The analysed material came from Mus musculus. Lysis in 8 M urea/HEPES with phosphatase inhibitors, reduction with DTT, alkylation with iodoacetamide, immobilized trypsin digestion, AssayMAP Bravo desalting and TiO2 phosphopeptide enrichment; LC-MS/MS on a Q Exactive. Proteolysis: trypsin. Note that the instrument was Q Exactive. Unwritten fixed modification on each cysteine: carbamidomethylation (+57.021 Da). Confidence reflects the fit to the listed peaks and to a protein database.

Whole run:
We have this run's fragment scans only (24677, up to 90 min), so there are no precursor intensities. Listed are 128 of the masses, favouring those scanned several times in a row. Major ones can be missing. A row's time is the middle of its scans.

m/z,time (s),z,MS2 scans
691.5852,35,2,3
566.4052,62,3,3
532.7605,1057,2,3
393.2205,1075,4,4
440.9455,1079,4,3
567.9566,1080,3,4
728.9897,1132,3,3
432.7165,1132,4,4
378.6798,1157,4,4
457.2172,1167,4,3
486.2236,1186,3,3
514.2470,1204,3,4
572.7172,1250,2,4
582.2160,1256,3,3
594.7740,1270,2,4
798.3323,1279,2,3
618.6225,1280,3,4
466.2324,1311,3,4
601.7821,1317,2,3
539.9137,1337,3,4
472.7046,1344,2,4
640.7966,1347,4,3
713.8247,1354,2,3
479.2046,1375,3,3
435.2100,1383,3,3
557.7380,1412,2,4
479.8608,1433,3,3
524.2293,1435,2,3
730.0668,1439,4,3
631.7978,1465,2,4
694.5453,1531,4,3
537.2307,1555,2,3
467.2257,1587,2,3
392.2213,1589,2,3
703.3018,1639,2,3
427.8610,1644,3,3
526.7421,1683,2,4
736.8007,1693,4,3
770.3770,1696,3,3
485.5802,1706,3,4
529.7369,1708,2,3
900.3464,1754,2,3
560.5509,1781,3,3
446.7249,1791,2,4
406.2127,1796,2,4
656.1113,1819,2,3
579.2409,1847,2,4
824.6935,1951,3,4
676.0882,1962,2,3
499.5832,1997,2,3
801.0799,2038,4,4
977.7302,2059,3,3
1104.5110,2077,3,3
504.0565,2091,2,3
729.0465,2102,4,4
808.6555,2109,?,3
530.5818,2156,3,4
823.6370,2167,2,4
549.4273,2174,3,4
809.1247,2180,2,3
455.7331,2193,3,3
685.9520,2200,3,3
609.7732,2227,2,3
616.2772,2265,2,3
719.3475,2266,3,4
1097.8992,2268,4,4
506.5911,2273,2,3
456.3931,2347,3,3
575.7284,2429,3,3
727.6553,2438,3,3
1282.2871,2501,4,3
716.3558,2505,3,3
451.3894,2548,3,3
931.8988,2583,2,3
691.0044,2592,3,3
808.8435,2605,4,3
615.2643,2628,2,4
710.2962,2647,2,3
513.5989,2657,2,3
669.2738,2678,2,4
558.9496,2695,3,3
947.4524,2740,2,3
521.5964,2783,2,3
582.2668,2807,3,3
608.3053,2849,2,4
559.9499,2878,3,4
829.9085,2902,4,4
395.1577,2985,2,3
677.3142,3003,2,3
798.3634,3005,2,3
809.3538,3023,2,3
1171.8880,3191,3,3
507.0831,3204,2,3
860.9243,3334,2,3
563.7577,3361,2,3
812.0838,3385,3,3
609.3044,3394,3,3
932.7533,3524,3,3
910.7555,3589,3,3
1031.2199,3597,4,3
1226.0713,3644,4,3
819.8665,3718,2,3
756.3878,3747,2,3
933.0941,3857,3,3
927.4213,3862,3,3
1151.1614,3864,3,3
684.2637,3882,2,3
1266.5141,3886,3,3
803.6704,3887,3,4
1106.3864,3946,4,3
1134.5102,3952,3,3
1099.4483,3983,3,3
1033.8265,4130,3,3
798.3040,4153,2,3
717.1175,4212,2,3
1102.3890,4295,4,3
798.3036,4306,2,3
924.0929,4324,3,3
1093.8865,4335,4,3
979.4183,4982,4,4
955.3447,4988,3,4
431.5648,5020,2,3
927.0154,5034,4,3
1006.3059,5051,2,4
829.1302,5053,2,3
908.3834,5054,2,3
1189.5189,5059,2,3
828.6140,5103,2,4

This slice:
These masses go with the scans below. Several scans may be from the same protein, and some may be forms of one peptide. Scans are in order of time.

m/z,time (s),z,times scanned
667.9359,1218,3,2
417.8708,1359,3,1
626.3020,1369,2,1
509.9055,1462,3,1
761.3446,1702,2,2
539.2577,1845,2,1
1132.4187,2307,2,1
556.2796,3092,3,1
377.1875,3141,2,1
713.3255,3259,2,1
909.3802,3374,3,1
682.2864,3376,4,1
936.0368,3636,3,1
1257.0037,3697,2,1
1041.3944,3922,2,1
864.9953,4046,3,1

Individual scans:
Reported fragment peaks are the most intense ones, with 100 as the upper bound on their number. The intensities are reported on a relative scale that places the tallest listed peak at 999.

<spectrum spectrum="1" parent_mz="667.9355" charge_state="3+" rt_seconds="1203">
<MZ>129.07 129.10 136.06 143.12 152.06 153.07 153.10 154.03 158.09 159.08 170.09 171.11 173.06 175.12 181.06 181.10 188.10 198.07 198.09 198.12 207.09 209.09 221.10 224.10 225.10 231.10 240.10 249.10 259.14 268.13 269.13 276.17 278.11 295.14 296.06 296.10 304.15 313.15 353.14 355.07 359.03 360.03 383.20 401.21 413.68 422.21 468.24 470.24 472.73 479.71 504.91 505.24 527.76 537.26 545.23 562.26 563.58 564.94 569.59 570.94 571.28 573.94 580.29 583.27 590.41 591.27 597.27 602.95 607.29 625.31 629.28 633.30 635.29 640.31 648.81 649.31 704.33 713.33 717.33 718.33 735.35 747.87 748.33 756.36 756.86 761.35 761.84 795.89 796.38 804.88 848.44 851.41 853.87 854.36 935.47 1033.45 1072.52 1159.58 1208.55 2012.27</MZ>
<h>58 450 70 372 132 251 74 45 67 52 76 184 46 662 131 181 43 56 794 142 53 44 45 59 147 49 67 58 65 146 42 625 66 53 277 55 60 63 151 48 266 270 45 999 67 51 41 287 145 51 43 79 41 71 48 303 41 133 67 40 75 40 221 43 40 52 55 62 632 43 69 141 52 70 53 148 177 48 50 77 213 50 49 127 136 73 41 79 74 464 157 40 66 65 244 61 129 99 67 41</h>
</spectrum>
Fragment assignments:
- 175.12: y1
- 401.21: y3
- 353.14: y5(2+)
- 1033.45: y8
- 629.28: y10(2+)
- 853.87: y14(2+)
- 569.59: y14(3+)
- 296.06: b2
- 158.09: y1-NH3
- 383.20: y3-H2O
- 470.24: y4-H3PO4
- 607.29: y5-H3PO4
- 304.15: y5-H3PO4(2+)
- 735.35: y6-H3PO4
- 848.44: y7-H3PO4
- 935.47: y8-H3PO4
- 468.24: y8-H3PO4(2+)
- 1072.52: y9-H3PO4
- 580.29: y10-H3PO4(2+)
- 648.81: y11-H3PO4(2+)
- 756.36: y13-H3PO4(2+)
- 804.88: y14-H3PO4(2+)
- 198.09: b2-H3PO4
- 295.14: b3-H3PO4
- 479.71: b9-H3PO4(2+)
- 207.09: internal-HS-H2O
- 225.10: internal-HS
- 313.15: internal-PSQ
- 756.86: y13-H3PO4(2+) isotope
Rank 1: NT[Phospho]PSQHSHSIQHS[Phospho]PER
Estimated confidence: 0.99
Competing matches: nothing close
Protein: Bcl-2-associated transcription factor 1 (Bclaf1, Q8K019)

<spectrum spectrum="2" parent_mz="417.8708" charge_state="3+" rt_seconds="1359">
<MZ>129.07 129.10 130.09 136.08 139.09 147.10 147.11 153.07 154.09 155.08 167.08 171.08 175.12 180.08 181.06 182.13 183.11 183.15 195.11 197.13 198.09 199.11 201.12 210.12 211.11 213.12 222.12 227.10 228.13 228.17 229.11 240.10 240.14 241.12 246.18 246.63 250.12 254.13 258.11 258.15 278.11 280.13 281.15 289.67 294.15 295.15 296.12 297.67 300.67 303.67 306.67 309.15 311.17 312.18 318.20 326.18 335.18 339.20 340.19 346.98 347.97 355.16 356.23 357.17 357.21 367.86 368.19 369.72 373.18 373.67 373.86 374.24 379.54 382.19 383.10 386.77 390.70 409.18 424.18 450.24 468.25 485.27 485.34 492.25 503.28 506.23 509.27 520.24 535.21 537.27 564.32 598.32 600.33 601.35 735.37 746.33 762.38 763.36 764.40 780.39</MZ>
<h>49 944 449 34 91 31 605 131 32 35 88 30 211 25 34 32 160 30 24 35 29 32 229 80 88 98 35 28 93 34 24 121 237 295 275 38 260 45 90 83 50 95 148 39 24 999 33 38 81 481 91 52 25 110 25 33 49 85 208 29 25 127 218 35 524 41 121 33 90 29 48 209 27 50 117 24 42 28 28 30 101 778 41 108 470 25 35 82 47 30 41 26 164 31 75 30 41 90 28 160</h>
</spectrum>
Fragment assignments:
- 147.11: y1
- 246.18: y2
- 374.24: y3
- 503.28: y4
- 600.33: y5
- 300.67: y5(2+)
- 258.15: b2
- 357.21: b3
- 485.27: b4
- 129.10: y1-H2O
- 130.09: y1-NH3
- 228.17: y2-H2O
- 356.23: y3-H2O
- 335.18: y6-H3PO4(2+)
- 240.14: b2-H2O
- 241.12: b2-NH3
- 339.20: b3-H2O
- 340.19: b3-NH3
- 468.25: b4-NH3
- 326.18: b6-H3PO4(2+)
- 780.39: b7-H3PO4
- 390.70: b7-H3PO4(2+)
- 355.16: internal-PEQ
Rank 1: KEVQS[Phospho]PEQVK
Estimated confidence: 0.99
Competing matches: nothing close
Protein: Bcl-2-associated transcription factor 1 (Bclaf1, Q8K019)

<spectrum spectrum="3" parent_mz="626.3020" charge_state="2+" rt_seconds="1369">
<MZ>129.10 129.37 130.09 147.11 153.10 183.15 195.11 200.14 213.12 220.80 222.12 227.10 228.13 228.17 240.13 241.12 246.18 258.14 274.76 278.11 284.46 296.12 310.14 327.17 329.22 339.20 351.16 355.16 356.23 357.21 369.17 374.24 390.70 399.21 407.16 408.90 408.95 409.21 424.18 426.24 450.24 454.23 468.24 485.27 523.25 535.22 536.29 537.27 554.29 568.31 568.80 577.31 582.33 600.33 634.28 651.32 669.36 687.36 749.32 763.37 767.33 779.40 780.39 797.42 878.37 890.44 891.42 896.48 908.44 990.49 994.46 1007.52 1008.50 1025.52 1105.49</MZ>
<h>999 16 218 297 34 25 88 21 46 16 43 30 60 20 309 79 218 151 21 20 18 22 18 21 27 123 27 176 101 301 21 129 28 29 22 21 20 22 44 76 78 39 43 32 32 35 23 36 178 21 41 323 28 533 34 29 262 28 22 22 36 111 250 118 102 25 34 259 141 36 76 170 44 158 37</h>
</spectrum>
The same neutral mass as scan 2, in a different charge state and at about the same time. Recurring here: scan 2's b2, b3, b4, y1, y2, y3 and y5.
Fragment assignments:
- 147.11: y1
- 246.18: y2
- 374.24: y3
- 600.33: y5
- 767.33: y6
- 994.46: y8
- 258.14: b2
- 357.21: b3
- 485.27: b4
- 749.32: b6
- 878.37: b7
- 1105.49: b9
- 129.10: y1-H2O
- 130.09: y1-NH3
- 228.17: y2-H2O
- 356.23: y3-H2O
- 582.33: y5-H2O
- 669.36: y6-H3PO4
- 797.42: y7-H3PO4
- 399.21: y7-H3PO4(2+)
- 896.48: y8-H3PO4
- 1025.52: y9-H3PO4
- 240.13: b2-H2O
- 241.12: b2-NH3
- 339.20: b3-H2O
- 468.24: b4-NH3
- 554.29: b5-H3PO4
- 780.39: b7-H3PO4
- 390.70: b7-H3PO4(2+)
- 908.44: b8-H3PO4
- 1007.52: b9-H3PO4
- 329.22: a3
- 577.31: precursor-H3PO4(2+)
- 200.14: internal-VQ-CO
- 227.10: internal-PE
- 228.13: internal-VQ
- 355.16: internal-PEQ
- 454.23: internal-PEQV
Rank 1: KEVQS[Phospho]PEQVK
Estimated confidence: 0.99
Competing matches: nothing close
Protein: Bcl-2-associated transcription factor 1 (Bclaf1, Q8K019)

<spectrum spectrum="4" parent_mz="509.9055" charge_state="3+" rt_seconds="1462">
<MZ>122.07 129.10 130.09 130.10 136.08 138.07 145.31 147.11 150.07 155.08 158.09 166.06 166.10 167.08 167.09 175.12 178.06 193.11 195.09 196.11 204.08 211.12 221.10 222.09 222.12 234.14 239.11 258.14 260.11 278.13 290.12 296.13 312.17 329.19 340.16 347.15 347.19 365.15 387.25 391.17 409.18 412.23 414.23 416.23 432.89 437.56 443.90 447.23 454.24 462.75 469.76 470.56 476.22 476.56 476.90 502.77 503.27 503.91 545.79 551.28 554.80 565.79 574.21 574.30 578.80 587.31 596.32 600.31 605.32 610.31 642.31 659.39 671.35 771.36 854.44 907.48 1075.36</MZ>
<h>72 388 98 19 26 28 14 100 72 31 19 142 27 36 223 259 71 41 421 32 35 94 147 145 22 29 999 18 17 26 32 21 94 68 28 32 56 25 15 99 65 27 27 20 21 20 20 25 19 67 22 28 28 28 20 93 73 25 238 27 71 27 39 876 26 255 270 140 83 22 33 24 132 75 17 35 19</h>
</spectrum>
Fragment assignments:
- 175.12: y1
- 329.19: y3
- 416.23: y4
- 600.31: y6
- 671.35: y7
- 414.23: y8(2+)
- 462.75: y9(2+)
- 476.22: y13(3+)
- 239.11: b2
- 340.16: b3
- 158.09: y1-NH3
- 907.48: y9-NH3
- 454.24: y9-NH3(2+)
- 502.77: y10-NH3(2+)
- 545.79: y11-H3PO4(2+)
- 596.32: y12-H3PO4(2+)
- 221.10: b2-H2O
- 409.18: b4-H3PO4
- 211.12: a2
- 312.17: a3
- 503.91: precursor-H2O(3+)
- 155.08: internal-PG
- 412.23: internal-RAPS
- 476.56: y13(3+) isotope
Rank 1: THTS[Phospho]PPRAPSSPGR
Estimated confidence: 0.98
Competing matches: nothing close
Protein: Hepatic and glial cell adhesion molecule (Hepacam, Q640R3)

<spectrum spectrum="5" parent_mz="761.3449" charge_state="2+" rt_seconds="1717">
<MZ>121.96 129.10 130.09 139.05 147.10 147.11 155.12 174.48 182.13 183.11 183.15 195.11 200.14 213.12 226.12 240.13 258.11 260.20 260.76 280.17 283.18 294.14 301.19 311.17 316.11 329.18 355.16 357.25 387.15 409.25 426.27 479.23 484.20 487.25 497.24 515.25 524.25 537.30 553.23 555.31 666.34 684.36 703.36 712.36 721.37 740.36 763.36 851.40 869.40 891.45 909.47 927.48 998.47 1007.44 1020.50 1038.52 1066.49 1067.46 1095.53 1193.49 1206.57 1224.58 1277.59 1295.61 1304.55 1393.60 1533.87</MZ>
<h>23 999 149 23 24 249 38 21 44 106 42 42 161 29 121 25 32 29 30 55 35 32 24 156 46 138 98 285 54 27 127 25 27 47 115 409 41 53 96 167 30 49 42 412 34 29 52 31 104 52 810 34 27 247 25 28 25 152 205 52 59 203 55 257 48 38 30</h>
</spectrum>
Fragment assignments:
- 147.11: y1
- 260.20: y2
- 357.25: y3
- 524.25: y4
- 1007.44: y8
- 1193.49: y10
- 200.14: b2
- 329.18: b3
- 515.25: b5
- 740.36: b7
- 869.40: b8
- 129.10: y1-H2O
- 130.09: y1-NH3
- 426.27: y4-H3PO4
- 555.31: y5-H3PO4
- 684.36: y6-H3PO4
- 909.47: y8-H3PO4
- 1038.52: y9-H3PO4
- 1095.53: y10-H3PO4
- 1224.58: y11-H3PO4
- 1304.55: y11-H2O
- 1295.61: y12-H3PO4
- 182.13: b2-H2O
- 183.11: b2-NH3
- 311.17: b3-H2O
- 497.24: b5-H2O
- 851.40: b8-H2O
- 1067.46: b10-H3PO4
- 1277.59: b12-H3PO4
- 301.19: a3
- 487.25: a5
- 712.36: precursor-H3PO4(2+)
- 226.12: internal-PQ
- 258.11: internal-QE
- 316.11: internal-EGE
- 355.16: internal-EPQ
- 387.15: internal-QEE
- 484.20: internal-EPQE
Rank 1: KAEGEPQEES[Phospho]PLK
Estimated confidence: 0.99
Competing matches: nothing close
Protein: Bcl-2-associated transcription factor 1 (Bclaf1, Q8K019)

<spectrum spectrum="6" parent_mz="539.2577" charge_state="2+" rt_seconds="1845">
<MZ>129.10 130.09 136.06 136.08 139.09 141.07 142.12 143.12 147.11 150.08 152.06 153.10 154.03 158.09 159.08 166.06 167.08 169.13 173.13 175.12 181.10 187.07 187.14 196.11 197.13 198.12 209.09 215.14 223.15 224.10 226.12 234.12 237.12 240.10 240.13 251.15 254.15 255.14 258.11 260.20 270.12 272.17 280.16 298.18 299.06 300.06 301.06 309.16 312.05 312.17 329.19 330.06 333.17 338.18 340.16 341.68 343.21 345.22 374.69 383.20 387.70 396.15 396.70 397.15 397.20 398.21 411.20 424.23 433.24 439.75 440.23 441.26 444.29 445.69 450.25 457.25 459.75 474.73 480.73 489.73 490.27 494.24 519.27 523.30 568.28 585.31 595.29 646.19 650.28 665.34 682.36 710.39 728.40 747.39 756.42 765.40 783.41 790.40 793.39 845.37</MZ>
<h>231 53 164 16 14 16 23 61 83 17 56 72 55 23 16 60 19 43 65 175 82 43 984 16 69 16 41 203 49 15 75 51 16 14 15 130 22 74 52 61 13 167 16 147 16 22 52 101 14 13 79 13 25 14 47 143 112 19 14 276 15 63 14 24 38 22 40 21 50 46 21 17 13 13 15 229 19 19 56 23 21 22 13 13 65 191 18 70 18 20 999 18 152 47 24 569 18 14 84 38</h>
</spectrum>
Fragment assignments:
- 175.12: y1
- 272.17: y2
- 343.21: y3
- 457.25: y4
- 585.31: y5
- 682.36: y6
- 341.68: y6(2+)
- 215.14: b2
- 396.15: b3
- 158.09: y1-NH3
- 255.14: y2-NH3
- 440.23: y4-NH3
- 568.28: y5-NH3
- 665.34: y6-NH3
- 333.17: y6-NH3(2+)
- 765.40: y7-H3PO4
- 845.37: y7-H2O
- 383.20: y7-H3PO4(2+)
- 439.75: y8-H3PO4(2+)
- 197.13: b2-H2O
- 298.18: b3-H3PO4
- 187.14: a2
- 490.27: precursor-H3PO4(2+)
- 198.12: internal-PQ-CO
- 226.12: internal-PQ
- 340.16: internal-PQN
- 411.20: internal-PQNA
Rank 1: TIT[Phospho]PQNAPR
Estimated confidence: 0.99
Competing matches: nothing close
Protein: Bcl-2-associated transcription factor 1 (Bclaf1, Q8K019)

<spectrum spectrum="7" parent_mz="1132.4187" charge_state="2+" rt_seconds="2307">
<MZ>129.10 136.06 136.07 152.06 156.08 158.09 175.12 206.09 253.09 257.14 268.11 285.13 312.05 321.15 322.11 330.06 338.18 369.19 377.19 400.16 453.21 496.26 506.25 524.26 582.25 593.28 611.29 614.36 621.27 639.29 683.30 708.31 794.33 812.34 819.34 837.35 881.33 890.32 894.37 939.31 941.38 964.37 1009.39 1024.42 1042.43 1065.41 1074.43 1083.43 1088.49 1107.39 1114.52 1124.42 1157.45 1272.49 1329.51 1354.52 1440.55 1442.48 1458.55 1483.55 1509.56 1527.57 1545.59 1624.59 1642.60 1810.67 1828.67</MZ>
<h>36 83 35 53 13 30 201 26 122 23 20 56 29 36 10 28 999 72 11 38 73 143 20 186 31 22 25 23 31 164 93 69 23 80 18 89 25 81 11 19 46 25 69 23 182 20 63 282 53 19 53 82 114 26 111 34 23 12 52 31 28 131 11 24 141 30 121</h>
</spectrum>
Fragment assignments:
- 175.12: y1
- 338.18: y2
- 453.21: y3
- 582.25: y4
- 683.30: y5
- 812.34: y6
- 941.38: y7
- 1042.43: y8
- 1157.45: y9
- 1272.49: y10
- 1329.51: y11
- 1458.55: y12
- 939.31: y15(2+)
- 524.26: b4
- 639.29: b5
- 1107.39: b9
- 158.09: y1-NH3
- 321.15: y2-NH3
- 794.33: y6-H2O
- 1024.42: y8-H2O
- 1440.55: y12-H2O
- 1527.57: y13-H3PO4
- 1642.60: y14-H3PO4
- 890.32: y15-H3PO4(2+)
- 369.19: b3-H2O
- 506.25: b4-H2O
- 621.27: b5-H2O
- 708.31: b6-H3PO4
- 837.35: b7-H3PO4
- 894.37: b8-H3PO4
- 1009.39: b9-H3PO4
- 1124.42: b10-H3PO4
- 1354.52: b12-H3PO4
- 1483.55: b13-H3PO4
- 1828.67: b16-H3PO4
- 496.26: a4
- 611.29: a5
- 1083.43: precursor-H3PO4(2+)
- 253.09: internal-HD
- 257.14: internal-FH-CO
- 285.13: internal-FH
- 400.16: internal-FHD
- 136.07: imm Y
Rank 1: [Gln->pyro-Glu]-QKFHDS[Phospho]EGDDTEETEDYR
Estimated confidence: 0.99
Competing matches: nothing close
Protein: Bcl-2-associated transcription factor 1 (Bclaf1, Q8K019)

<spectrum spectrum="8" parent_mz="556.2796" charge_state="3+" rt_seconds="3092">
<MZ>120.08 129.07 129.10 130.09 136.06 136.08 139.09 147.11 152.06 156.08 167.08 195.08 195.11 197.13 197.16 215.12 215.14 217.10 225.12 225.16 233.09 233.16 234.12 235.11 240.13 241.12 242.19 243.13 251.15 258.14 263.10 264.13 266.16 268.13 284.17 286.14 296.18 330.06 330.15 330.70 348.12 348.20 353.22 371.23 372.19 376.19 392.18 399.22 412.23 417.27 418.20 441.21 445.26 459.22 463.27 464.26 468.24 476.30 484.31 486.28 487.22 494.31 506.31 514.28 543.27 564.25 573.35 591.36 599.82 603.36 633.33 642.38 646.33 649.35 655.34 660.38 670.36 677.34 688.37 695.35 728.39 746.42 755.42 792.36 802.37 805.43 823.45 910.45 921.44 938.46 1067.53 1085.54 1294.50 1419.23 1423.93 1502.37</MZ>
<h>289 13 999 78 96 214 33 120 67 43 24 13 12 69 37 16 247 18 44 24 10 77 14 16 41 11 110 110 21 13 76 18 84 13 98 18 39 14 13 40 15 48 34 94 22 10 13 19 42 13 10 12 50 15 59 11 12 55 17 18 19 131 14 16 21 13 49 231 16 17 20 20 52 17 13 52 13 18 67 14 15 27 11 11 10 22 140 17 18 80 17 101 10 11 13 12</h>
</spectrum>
Fragment assignments:
- 147.11: y1
- 284.17: y2
- 494.31: y4
- 591.36: y5
- 296.18: y5(2+)
- 242.19: b2
- 371.23: b3
- 484.31: b4
- 129.10: y1-H2O
- 130.09: y1-NH3
- 266.16: y2-H2O
- 476.30: y4-H2O
- 660.38: y6-H3PO4
- 330.70: y6-H3PO4(2+)
- 823.45: y7-H3PO4
- 412.23: y7-H3PO4(2+)
- 938.46: y8-H3PO4
- 1085.54: y9-H3PO4
- 543.27: y9-H3PO4(2+)
- 599.82: y10-H3PO4(2+)
- 225.16: b2-NH3
- 353.22: b3-H2O
- 728.39: b6-H2O
- 348.20: internal-PLH
- 376.19: internal-LFD
- 445.26: internal-PPLH
- 120.08: imm F
- 136.08: imm Y
Rank 1: LKELFDYS[Phospho]PPLHK
Estimated confidence: 0.99
Competing matches: nothing close
Protein: Bcl-2-associated transcription factor 1 (Bclaf1, Q8K019)

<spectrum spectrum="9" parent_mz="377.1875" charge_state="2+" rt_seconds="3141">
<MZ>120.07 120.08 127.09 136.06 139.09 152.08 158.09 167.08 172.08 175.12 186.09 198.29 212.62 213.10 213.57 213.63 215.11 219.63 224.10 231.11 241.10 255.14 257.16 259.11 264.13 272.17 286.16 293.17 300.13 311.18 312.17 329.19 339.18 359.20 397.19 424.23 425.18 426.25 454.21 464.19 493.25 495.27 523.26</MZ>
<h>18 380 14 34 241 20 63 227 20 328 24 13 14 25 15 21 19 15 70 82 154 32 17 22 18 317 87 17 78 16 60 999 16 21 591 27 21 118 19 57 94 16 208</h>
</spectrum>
Fragment assignments: nothing assigned
Rank 1: unassigned

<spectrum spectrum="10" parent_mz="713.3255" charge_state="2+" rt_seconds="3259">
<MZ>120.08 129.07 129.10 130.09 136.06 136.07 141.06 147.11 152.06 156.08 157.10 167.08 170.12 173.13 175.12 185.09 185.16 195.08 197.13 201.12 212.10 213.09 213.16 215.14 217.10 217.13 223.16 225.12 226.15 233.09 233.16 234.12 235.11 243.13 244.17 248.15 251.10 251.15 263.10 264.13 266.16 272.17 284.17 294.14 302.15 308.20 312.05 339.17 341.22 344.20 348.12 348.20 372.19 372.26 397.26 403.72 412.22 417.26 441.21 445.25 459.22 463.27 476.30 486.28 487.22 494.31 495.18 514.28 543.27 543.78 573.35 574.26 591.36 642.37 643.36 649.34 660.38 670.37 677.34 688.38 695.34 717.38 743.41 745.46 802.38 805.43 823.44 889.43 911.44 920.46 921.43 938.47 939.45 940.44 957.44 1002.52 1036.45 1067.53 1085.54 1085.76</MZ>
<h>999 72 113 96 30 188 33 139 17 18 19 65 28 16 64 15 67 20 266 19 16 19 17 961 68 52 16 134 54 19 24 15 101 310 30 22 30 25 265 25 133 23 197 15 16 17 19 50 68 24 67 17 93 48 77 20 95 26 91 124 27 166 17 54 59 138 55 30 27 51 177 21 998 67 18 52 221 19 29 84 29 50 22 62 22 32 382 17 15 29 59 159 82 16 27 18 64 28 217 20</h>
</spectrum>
Against scan 8, this peptide measures about 241.18 Da lighter. The peaks in common include that scan's y1, y2, y4 and y5. Shifted by that mass: scan 8's b4 to 243.13 (b2 here).
Fragment assignments:
- 147.11: y1
- 284.17: y2
- 397.26: y3
- 494.31: y4
- 591.36: y5
- 1036.45: y8
- 243.13: b2
- 129.10: y1-H2O
- 130.09: y1-NH3
- 266.16: y2-H2O
- 660.38: y6-H3PO4
- 823.44: y7-H3PO4
- 412.22: y7-H3PO4(2+)
- 938.47: y8-H3PO4
- 1085.54: y9-H3PO4
- 543.27: y9-H3PO4(2+)
- 225.12: b2-H2O
- 372.19: b3-H2O
- 487.22: b4-H2O
- 215.14: a2
- 235.11: internal-FD-CO
- 251.15: internal-LH
- 263.10: internal-FD
- 308.20: internal-PPL
- 348.20: internal-PLH
- 445.25: internal-PPLH
- 120.08: imm F
- 136.07: imm Y
Rank 1: ELFDYS[Phospho]PPLHK
Estimated confidence: 0.99
Competing matches: nothing close
Protein: Bcl-2-associated transcription factor 1 (Bclaf1, Q8K019)

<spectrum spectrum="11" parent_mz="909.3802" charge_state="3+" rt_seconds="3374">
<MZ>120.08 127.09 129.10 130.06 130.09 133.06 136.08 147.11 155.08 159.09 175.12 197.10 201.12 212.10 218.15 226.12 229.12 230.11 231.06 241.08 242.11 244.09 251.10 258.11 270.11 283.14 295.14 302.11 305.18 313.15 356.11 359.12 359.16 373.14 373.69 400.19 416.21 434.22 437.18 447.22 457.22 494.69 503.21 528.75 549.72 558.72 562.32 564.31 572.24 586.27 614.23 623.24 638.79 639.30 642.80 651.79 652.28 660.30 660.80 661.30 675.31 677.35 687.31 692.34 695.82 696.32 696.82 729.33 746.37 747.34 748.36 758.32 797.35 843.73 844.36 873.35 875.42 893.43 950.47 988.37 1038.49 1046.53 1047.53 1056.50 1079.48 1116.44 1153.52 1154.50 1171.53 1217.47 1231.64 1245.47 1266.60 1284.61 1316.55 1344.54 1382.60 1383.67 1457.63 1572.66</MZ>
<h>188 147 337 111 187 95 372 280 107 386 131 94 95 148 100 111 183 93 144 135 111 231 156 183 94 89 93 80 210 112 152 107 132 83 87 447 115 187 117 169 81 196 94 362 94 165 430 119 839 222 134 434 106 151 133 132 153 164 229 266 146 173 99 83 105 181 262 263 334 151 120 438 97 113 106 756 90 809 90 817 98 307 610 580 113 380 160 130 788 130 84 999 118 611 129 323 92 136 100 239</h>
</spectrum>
Fragment assignments:
- 147.11: y1
- 218.15: y2
- 305.18: y3
- 434.22: y4
- 562.32: y5
- 677.35: y6
- 1382.60: y11
- 400.19: b4
- 572.24: b6
- 758.32: b7
- 873.35: b8
- 437.18: b8(2+)
- 988.37: b9
- 494.69: b9(2+)
- 1116.44: b10
- 558.72: b10(2+)
- 1245.47: b11
- 623.24: b11(2+)
- 1344.54: b12
- 1457.63: b13
- 1572.66: b14
- 129.10: y1-H2O
- 130.09: y1-NH3
- 201.12: y2-NH3
- 416.21: y4-H2O
- 746.37: y7-H3PO4
- 373.69: y7-H3PO4(2+)
- 893.43: y8-H3PO4
- 447.22: y8-H3PO4(2+)
- 1056.50: y9-H3PO4
- 528.75: y9-H3PO4(2+)
- 1171.53: y10-H3PO4
- 586.27: y10-H3PO4(2+)
- 1284.61: y11-H3PO4
- 642.80: y11-H3PO4(2+)
- 1383.67: y12-H3PO4
- 692.34: y12-H3PO4(2+)
- 197.10: b2-NH3
- 549.72: b10-H2O(2+)
- 614.23: b11-H2O(2+)
- 1316.55: a12
- 229.12: internal-EV
- 230.11: internal-QE-CO
- 231.06: internal-DD
- 244.09: internal-DQ
- 258.11: internal-QE
- 302.11: internal-DW
- 359.12: internal-DDQ
- 373.14: internal-DQE
- 120.08: imm F
- 136.08: imm Y
- 159.09: imm W
Rank 1: GRADGDWDDQEVLDYFS[Phospho]DKESAK
Estimated confidence: 0.99
Competing matches: nothing close
Protein: Bcl-2-associated transcription factor 1 (Bclaf1, Q8K019)

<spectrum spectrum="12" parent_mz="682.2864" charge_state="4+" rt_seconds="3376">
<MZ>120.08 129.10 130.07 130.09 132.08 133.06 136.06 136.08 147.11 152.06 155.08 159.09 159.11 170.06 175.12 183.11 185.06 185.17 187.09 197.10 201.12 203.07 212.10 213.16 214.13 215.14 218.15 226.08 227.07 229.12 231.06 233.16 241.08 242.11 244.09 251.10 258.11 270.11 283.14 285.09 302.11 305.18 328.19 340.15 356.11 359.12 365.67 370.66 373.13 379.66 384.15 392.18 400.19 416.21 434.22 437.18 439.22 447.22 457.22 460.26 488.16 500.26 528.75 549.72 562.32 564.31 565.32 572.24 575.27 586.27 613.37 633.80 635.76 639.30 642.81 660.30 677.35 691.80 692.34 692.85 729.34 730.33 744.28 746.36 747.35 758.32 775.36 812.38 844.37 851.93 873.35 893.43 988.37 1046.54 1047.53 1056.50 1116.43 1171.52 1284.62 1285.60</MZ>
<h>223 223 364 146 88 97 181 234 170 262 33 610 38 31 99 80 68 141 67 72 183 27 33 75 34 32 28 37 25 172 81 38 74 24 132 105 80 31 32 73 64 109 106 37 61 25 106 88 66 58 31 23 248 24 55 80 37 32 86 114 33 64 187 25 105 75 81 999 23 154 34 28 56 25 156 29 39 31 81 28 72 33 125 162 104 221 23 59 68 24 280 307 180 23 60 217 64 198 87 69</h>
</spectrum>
Same neutral mass as scan 11, in a different charge state and at about the same time. The peaks in common include scan 11's b9, b10, y1, y2, y3, y4, y5 and y6.
Fragment assignments:
- 147.11: y1
- 218.15: y2
- 305.18: y3
- 434.22: y4
- 562.32: y5
- 677.35: y6
- 691.80: y11(2+)
- 214.13: b2
- 400.19: b4
- 457.22: b5
- 572.24: b6
- 758.32: b7
- 379.66: b7(2+)
- 873.35: b8
- 437.18: b8(2+)
- 988.37: b9
- 1116.43: b10
- 129.10: y1-H2O
- 130.09: y1-NH3
- 201.12: y2-NH3
- 416.21: y4-H2O
- 746.36: y7-H3PO4
- 893.43: y8-H3PO4
- 447.22: y8-H3PO4(2+)
- 1056.50: y9-H3PO4
- 528.75: y9-H3PO4(2+)
- 1171.52: y10-H3PO4
- 586.27: y10-H3PO4(2+)
- 1284.62: y11-H3PO4
- 642.81: y11-H3PO4(2+)
- 692.34: y12-H3PO4(2+)
- 197.10: b2-NH3
- 370.66: b7-H2O(2+)
- 549.72: b10-H2O(2+)
- 730.33: a7
- 185.17: internal-VL-CO
- 203.07: internal-DD-CO
- 213.16: internal-VL
- 229.12: internal-EV
- 231.06: internal-DD
- 244.09: internal-DQ
- 258.11: internal-QE
- 302.11: internal-DW
- 328.19: internal-VLD
- 359.12: internal-DDQ
- 373.13: internal-DQE
- 392.18: internal-LDY
- 488.16: internal-DDQE
- 120.08: imm F
- 136.08: imm Y
- 159.09: imm W
Rank 1: GRADGDWDDQEVLDYFS[Phospho]DKESAK
Estimated confidence: 0.99
Competing matches: nothing close
Protein: Bcl-2-associated transcription factor 1 (Bclaf1, Q8K019)

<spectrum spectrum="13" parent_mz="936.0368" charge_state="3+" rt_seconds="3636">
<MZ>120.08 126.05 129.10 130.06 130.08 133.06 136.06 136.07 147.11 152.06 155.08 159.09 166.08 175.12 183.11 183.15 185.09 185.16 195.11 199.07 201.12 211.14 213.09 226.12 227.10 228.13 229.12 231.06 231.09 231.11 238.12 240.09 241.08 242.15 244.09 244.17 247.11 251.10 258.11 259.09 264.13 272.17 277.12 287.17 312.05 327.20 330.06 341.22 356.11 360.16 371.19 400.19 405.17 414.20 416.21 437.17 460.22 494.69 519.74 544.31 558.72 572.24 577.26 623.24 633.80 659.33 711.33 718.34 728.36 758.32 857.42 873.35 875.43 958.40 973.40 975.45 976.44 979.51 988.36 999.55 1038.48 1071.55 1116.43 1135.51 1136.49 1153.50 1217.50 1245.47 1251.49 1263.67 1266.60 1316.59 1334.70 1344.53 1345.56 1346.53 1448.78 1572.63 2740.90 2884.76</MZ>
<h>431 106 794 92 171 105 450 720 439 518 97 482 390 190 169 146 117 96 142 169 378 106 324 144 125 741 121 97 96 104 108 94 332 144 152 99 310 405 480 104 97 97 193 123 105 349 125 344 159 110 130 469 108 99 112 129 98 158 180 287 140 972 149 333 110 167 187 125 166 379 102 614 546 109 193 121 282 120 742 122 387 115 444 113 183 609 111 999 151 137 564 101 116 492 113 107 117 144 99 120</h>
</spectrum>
Compared with scan 11, the neutral mass is about 79.97 Da heavier. Shared peaks include that scan's b9(2+), b10, b10(2+), b11, b11(2+), b12, b14 and y1.
Fragment assignments:
- 147.11: y1
- 400.19: b4
- 229.12: b5(2+)
- 572.24: b6
- 758.32: b7
- 873.35: b8
- 437.17: b8(2+)
- 988.36: b9
- 494.69: b9(2+)
- 1116.43: b10
- 558.72: b10(2+)
- 1245.47: b11
- 623.24: b11(2+)
- 1344.53: b12
- 1572.63: b14
- 129.10: y1-H2O
- 130.08: y1-NH3
- 201.12: y2-NH3
- 287.17: y3-H3PO4
- 416.21: y4-H3PO4
- 544.31: y5-H3PO4
- 659.33: y6-H3PO4
- 973.40: y8-H3PO4
- 1251.49: y10-H3PO4
- 231.06: internal-DD
- 240.09: internal-QE-H2O
- 244.09: internal-DQ
- 258.11: internal-QE
- 120.08: imm F
- 136.07: imm Y
- 159.09: imm W
Rank 1: GRADGDWDDQEVLDYFS[Phospho]DKES[Phospho]AK
Estimated confidence: 0.95
Competing matches: nothing close
Protein: Bcl-2-associated transcription factor 1 (Bclaf1, Q8K019)

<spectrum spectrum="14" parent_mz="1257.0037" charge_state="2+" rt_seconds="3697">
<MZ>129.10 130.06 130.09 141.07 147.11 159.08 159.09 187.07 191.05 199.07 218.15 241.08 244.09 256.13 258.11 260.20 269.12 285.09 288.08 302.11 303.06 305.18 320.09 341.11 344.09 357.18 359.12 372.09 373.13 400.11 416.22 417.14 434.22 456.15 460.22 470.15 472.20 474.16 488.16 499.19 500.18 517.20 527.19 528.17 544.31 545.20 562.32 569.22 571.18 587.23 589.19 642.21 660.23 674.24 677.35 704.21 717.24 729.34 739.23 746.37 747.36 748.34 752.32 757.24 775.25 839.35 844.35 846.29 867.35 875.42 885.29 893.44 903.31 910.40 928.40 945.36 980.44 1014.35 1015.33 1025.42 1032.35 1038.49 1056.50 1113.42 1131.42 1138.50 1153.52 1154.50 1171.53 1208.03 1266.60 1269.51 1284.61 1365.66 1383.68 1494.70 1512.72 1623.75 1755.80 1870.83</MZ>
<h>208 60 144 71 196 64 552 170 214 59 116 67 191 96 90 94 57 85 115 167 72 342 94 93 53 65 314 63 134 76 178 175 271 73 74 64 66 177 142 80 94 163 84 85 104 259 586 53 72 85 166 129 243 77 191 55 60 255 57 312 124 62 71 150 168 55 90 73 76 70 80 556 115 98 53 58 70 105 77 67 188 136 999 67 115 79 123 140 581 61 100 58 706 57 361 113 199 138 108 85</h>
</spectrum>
Compared with scan 12, this peptide measures about 213.12 Da lighter. Recurring here: that scan's y1, y2, y3, y4, y5 and y6. Shifted by that mass: scan 12's b4 to 187.07 (b2 here), b5 to 244.09 (b3 here), b6 to 359.12 (b4 here), b7 to 545.20 (b5 here), b8 to 660.23 (b6 here).
Fragment assignments:
- 147.11: y1
- 218.15: y2
- 305.18: y3
- 434.22: y4
- 562.32: y5
- 677.35: y6
- 844.35: y7
- 1269.51: y10
- 187.07: b2
- 244.09: b3
- 359.12: b4
- 545.20: b5
- 660.23: b6
- 775.25: b7
- 903.31: b8
- 1032.35: b9
- 1131.42: b10
- 129.10: y1-H2O
- 130.09: y1-NH3
- 416.22: y4-H2O
- 544.31: y5-H2O
- 746.37: y7-H3PO4
- 893.44: y8-H3PO4
- 1056.50: y9-H3PO4
- 1171.53: y10-H3PO4
- 1284.61: y11-H3PO4
- 1383.68: y12-H3PO4
- 1512.72: y13-H3PO4
- 1755.80: y15-H3PO4
- 1870.83: y16-H3PO4
- 341.11: b4-H2O
- 527.19: b5-H2O
- 642.21: b6-H2O
- 757.24: b7-H2O
- 885.29: b8-H2O
- 1014.35: b9-H2O
- 1015.33: b9-NH3
- 1113.42: b10-H2O
- 159.08: a2
- 517.20: a5
- 258.11: internal-QE
- 288.08: internal-DGD
- 302.11: internal-DW
- 357.18: internal-QEV
- 373.13: internal-DQE
- 417.14: internal-DWD
- 472.20: internal-DQEV
- 474.16: internal-DGDW
- 488.16: internal-DDQE
- 159.09: imm W
Rank 1: ADGDWDDQEVLDYFS[Phospho]DKESAK
Estimated confidence: 0.99
Competing matches: nothing close
Protein: Bcl-2-associated transcription factor 1 (Bclaf1, Q8K019)

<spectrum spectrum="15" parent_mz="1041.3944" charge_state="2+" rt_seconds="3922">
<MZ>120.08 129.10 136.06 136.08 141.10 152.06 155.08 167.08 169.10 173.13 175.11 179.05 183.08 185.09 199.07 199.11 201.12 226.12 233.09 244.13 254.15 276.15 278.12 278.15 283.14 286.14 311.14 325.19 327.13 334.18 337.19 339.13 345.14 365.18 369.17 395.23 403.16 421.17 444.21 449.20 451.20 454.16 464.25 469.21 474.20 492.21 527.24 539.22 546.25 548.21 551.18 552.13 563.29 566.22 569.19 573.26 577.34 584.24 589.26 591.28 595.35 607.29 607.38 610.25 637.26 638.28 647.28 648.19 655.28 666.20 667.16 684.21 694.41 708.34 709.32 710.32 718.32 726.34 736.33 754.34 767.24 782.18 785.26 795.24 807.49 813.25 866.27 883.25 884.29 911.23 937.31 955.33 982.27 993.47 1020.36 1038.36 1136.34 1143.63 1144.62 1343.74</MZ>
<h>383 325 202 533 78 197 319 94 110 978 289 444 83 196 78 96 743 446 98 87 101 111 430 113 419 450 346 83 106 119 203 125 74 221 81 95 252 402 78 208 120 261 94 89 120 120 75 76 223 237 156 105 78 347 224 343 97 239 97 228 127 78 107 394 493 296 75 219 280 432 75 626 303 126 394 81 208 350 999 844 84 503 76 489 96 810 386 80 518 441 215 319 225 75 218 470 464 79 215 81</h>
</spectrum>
Fragment assignments:
- 175.11: y2
- 276.15: y3
- 311.14: b2
- 469.21: b4
- 584.24: b5
- 655.28: b6
- 754.34: b7
- 451.20: b4-H2O
- 566.22: b5-H2O
- 637.26: b6-H2O
- 736.33: b7-H2O
- 283.14: a2
- 726.34: a7
- 226.12: internal-AAT-H2O
- 244.13: internal-AAT
- 286.14: internal-DAV
- 345.14: internal-GTDA
- 369.17: internal-VPDG
- 421.17: internal-FGTD
- 552.13: internal-PDGS[Phospho]D
- 120.08: imm F
- 136.08: imm Y
Rank 1: YFGTDAVPDGS[Phospho]DDDEAATVG
Estimated confidence: 0.85
Competing matches: none of these, probability 0.15
Protein: Uridine-cytidine kinase-like 1 (Uckl1, Q91YL3)

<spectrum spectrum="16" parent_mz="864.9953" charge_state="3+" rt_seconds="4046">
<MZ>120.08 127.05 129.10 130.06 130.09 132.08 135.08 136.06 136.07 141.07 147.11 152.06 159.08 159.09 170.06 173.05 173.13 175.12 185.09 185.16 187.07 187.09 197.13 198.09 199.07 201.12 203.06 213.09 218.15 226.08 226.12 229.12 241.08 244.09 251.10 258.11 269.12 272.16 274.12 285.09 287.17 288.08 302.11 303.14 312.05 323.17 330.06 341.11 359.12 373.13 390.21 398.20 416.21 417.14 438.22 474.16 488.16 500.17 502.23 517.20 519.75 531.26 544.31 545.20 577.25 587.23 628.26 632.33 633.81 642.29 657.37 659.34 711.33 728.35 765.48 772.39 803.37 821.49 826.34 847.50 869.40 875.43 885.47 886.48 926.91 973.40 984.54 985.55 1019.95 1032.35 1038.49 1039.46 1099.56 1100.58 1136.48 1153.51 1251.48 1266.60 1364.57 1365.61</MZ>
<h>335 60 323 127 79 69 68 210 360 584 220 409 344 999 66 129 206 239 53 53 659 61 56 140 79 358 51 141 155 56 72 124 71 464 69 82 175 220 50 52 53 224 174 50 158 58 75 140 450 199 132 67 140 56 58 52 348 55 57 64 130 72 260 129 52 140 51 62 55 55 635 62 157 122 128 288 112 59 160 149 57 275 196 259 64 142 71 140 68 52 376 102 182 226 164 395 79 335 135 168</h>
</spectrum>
Relative to scan 14, this peptide measures about 79.97 Da heavier. The peaks in common include scan 14's b2, b3, b4, b5, b9, y1 and y2. Shifted by that mass: that scan's y5 to 642.29.
Fragment assignments:
- 147.11: y1
- 218.15: y2
- 642.29: y5
- 187.07: b2
- 244.09: b3
- 359.12: b4
- 545.20: b5
- 1032.35: b9
- 129.10: y1-H2O
- 130.09: y1-NH3
- 201.12: y2-NH3
- 287.17: y3-H3PO4
- 416.21: y4-H3PO4
- 544.31: y5-H3PO4
- 659.34: y6-H3PO4
- 826.34: y7-H3PO4
- 973.40: y8-H3PO4
- 1251.48: y10-H3PO4
- 1364.57: y11-H3PO4
- 226.08: b3-H2O
- 341.11: b4-H2O
- 159.08: a2
- 517.20: a5
- 288.08: internal-DGD
- 373.13: internal-DQE
- 417.14: internal-DWD
- 474.16: internal-DGDW
- 488.16: internal-DDQE
- 120.08: imm F
- 136.07: imm Y
- 159.09: imm W
Rank 1: ADGDWDDQEVLDYFS[Phospho]DKES[Phospho]AK
Estimated confidence: 0.98
Competing matches: nothing close
Protein: Bcl-2-associated transcription factor 1 (Bclaf1, Q8K019)

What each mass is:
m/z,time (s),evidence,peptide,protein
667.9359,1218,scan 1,NT[Phospho]PSQHSHSIQHS[Phospho]PER,Bclaf1
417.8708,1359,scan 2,KEVQS[Phospho]PEQVK,Bclaf1
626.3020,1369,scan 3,KEVQS[Phospho]PEQVK,Bclaf1
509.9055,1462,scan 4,THTS[Phospho]PPRAPSSPGR,Hepacam
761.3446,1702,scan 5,KAEGEPQEES[Phospho]PLK,Bclaf1
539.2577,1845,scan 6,TIT[Phospho]PQNAPR,Bclaf1
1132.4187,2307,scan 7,[Gln->pyro-Glu]-QKFHDS[Phospho]EGDDTEETEDYR,Bclaf1
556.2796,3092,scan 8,LKELFDYS[Phospho]PPLHK,Bclaf1
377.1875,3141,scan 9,unknown,-
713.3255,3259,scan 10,ELFDYS[Phospho]PPLHK,Bclaf1
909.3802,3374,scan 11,GRADGDWDDQEVLDYFS[Phospho]DKESAK,Bclaf1
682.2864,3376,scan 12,GRADGDWDDQEVLDYFS[Phospho]DKESAK,Bclaf1
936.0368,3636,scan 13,GRADGDWDDQEVLDYFS[Phospho]DKES[Phospho]AK,Bclaf1
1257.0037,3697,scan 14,ADGDWDDQEVLDYFS[Phospho]DKESAK,Bclaf1
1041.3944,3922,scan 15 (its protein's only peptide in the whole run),YFGTDAVPDGS[Phospho]DDDEAATVG,Uckl1 (rests on one peptide)
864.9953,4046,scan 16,ADGDWDDQEVLDYFS[Phospho]DKES[Phospho]AK,Bclaf1

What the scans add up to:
- Scans 1, 2, 3, 5, 6, 7, 8, 10, 11, 12, 13, 14 and 16: 9 peptides of Bcl-2-associated transcription factor 1 (Bclaf1, Q8K019). These scans cover residues 168-180, 255-270, 303-311, 367-407, 490-499 and 503-515 of its 919 residues.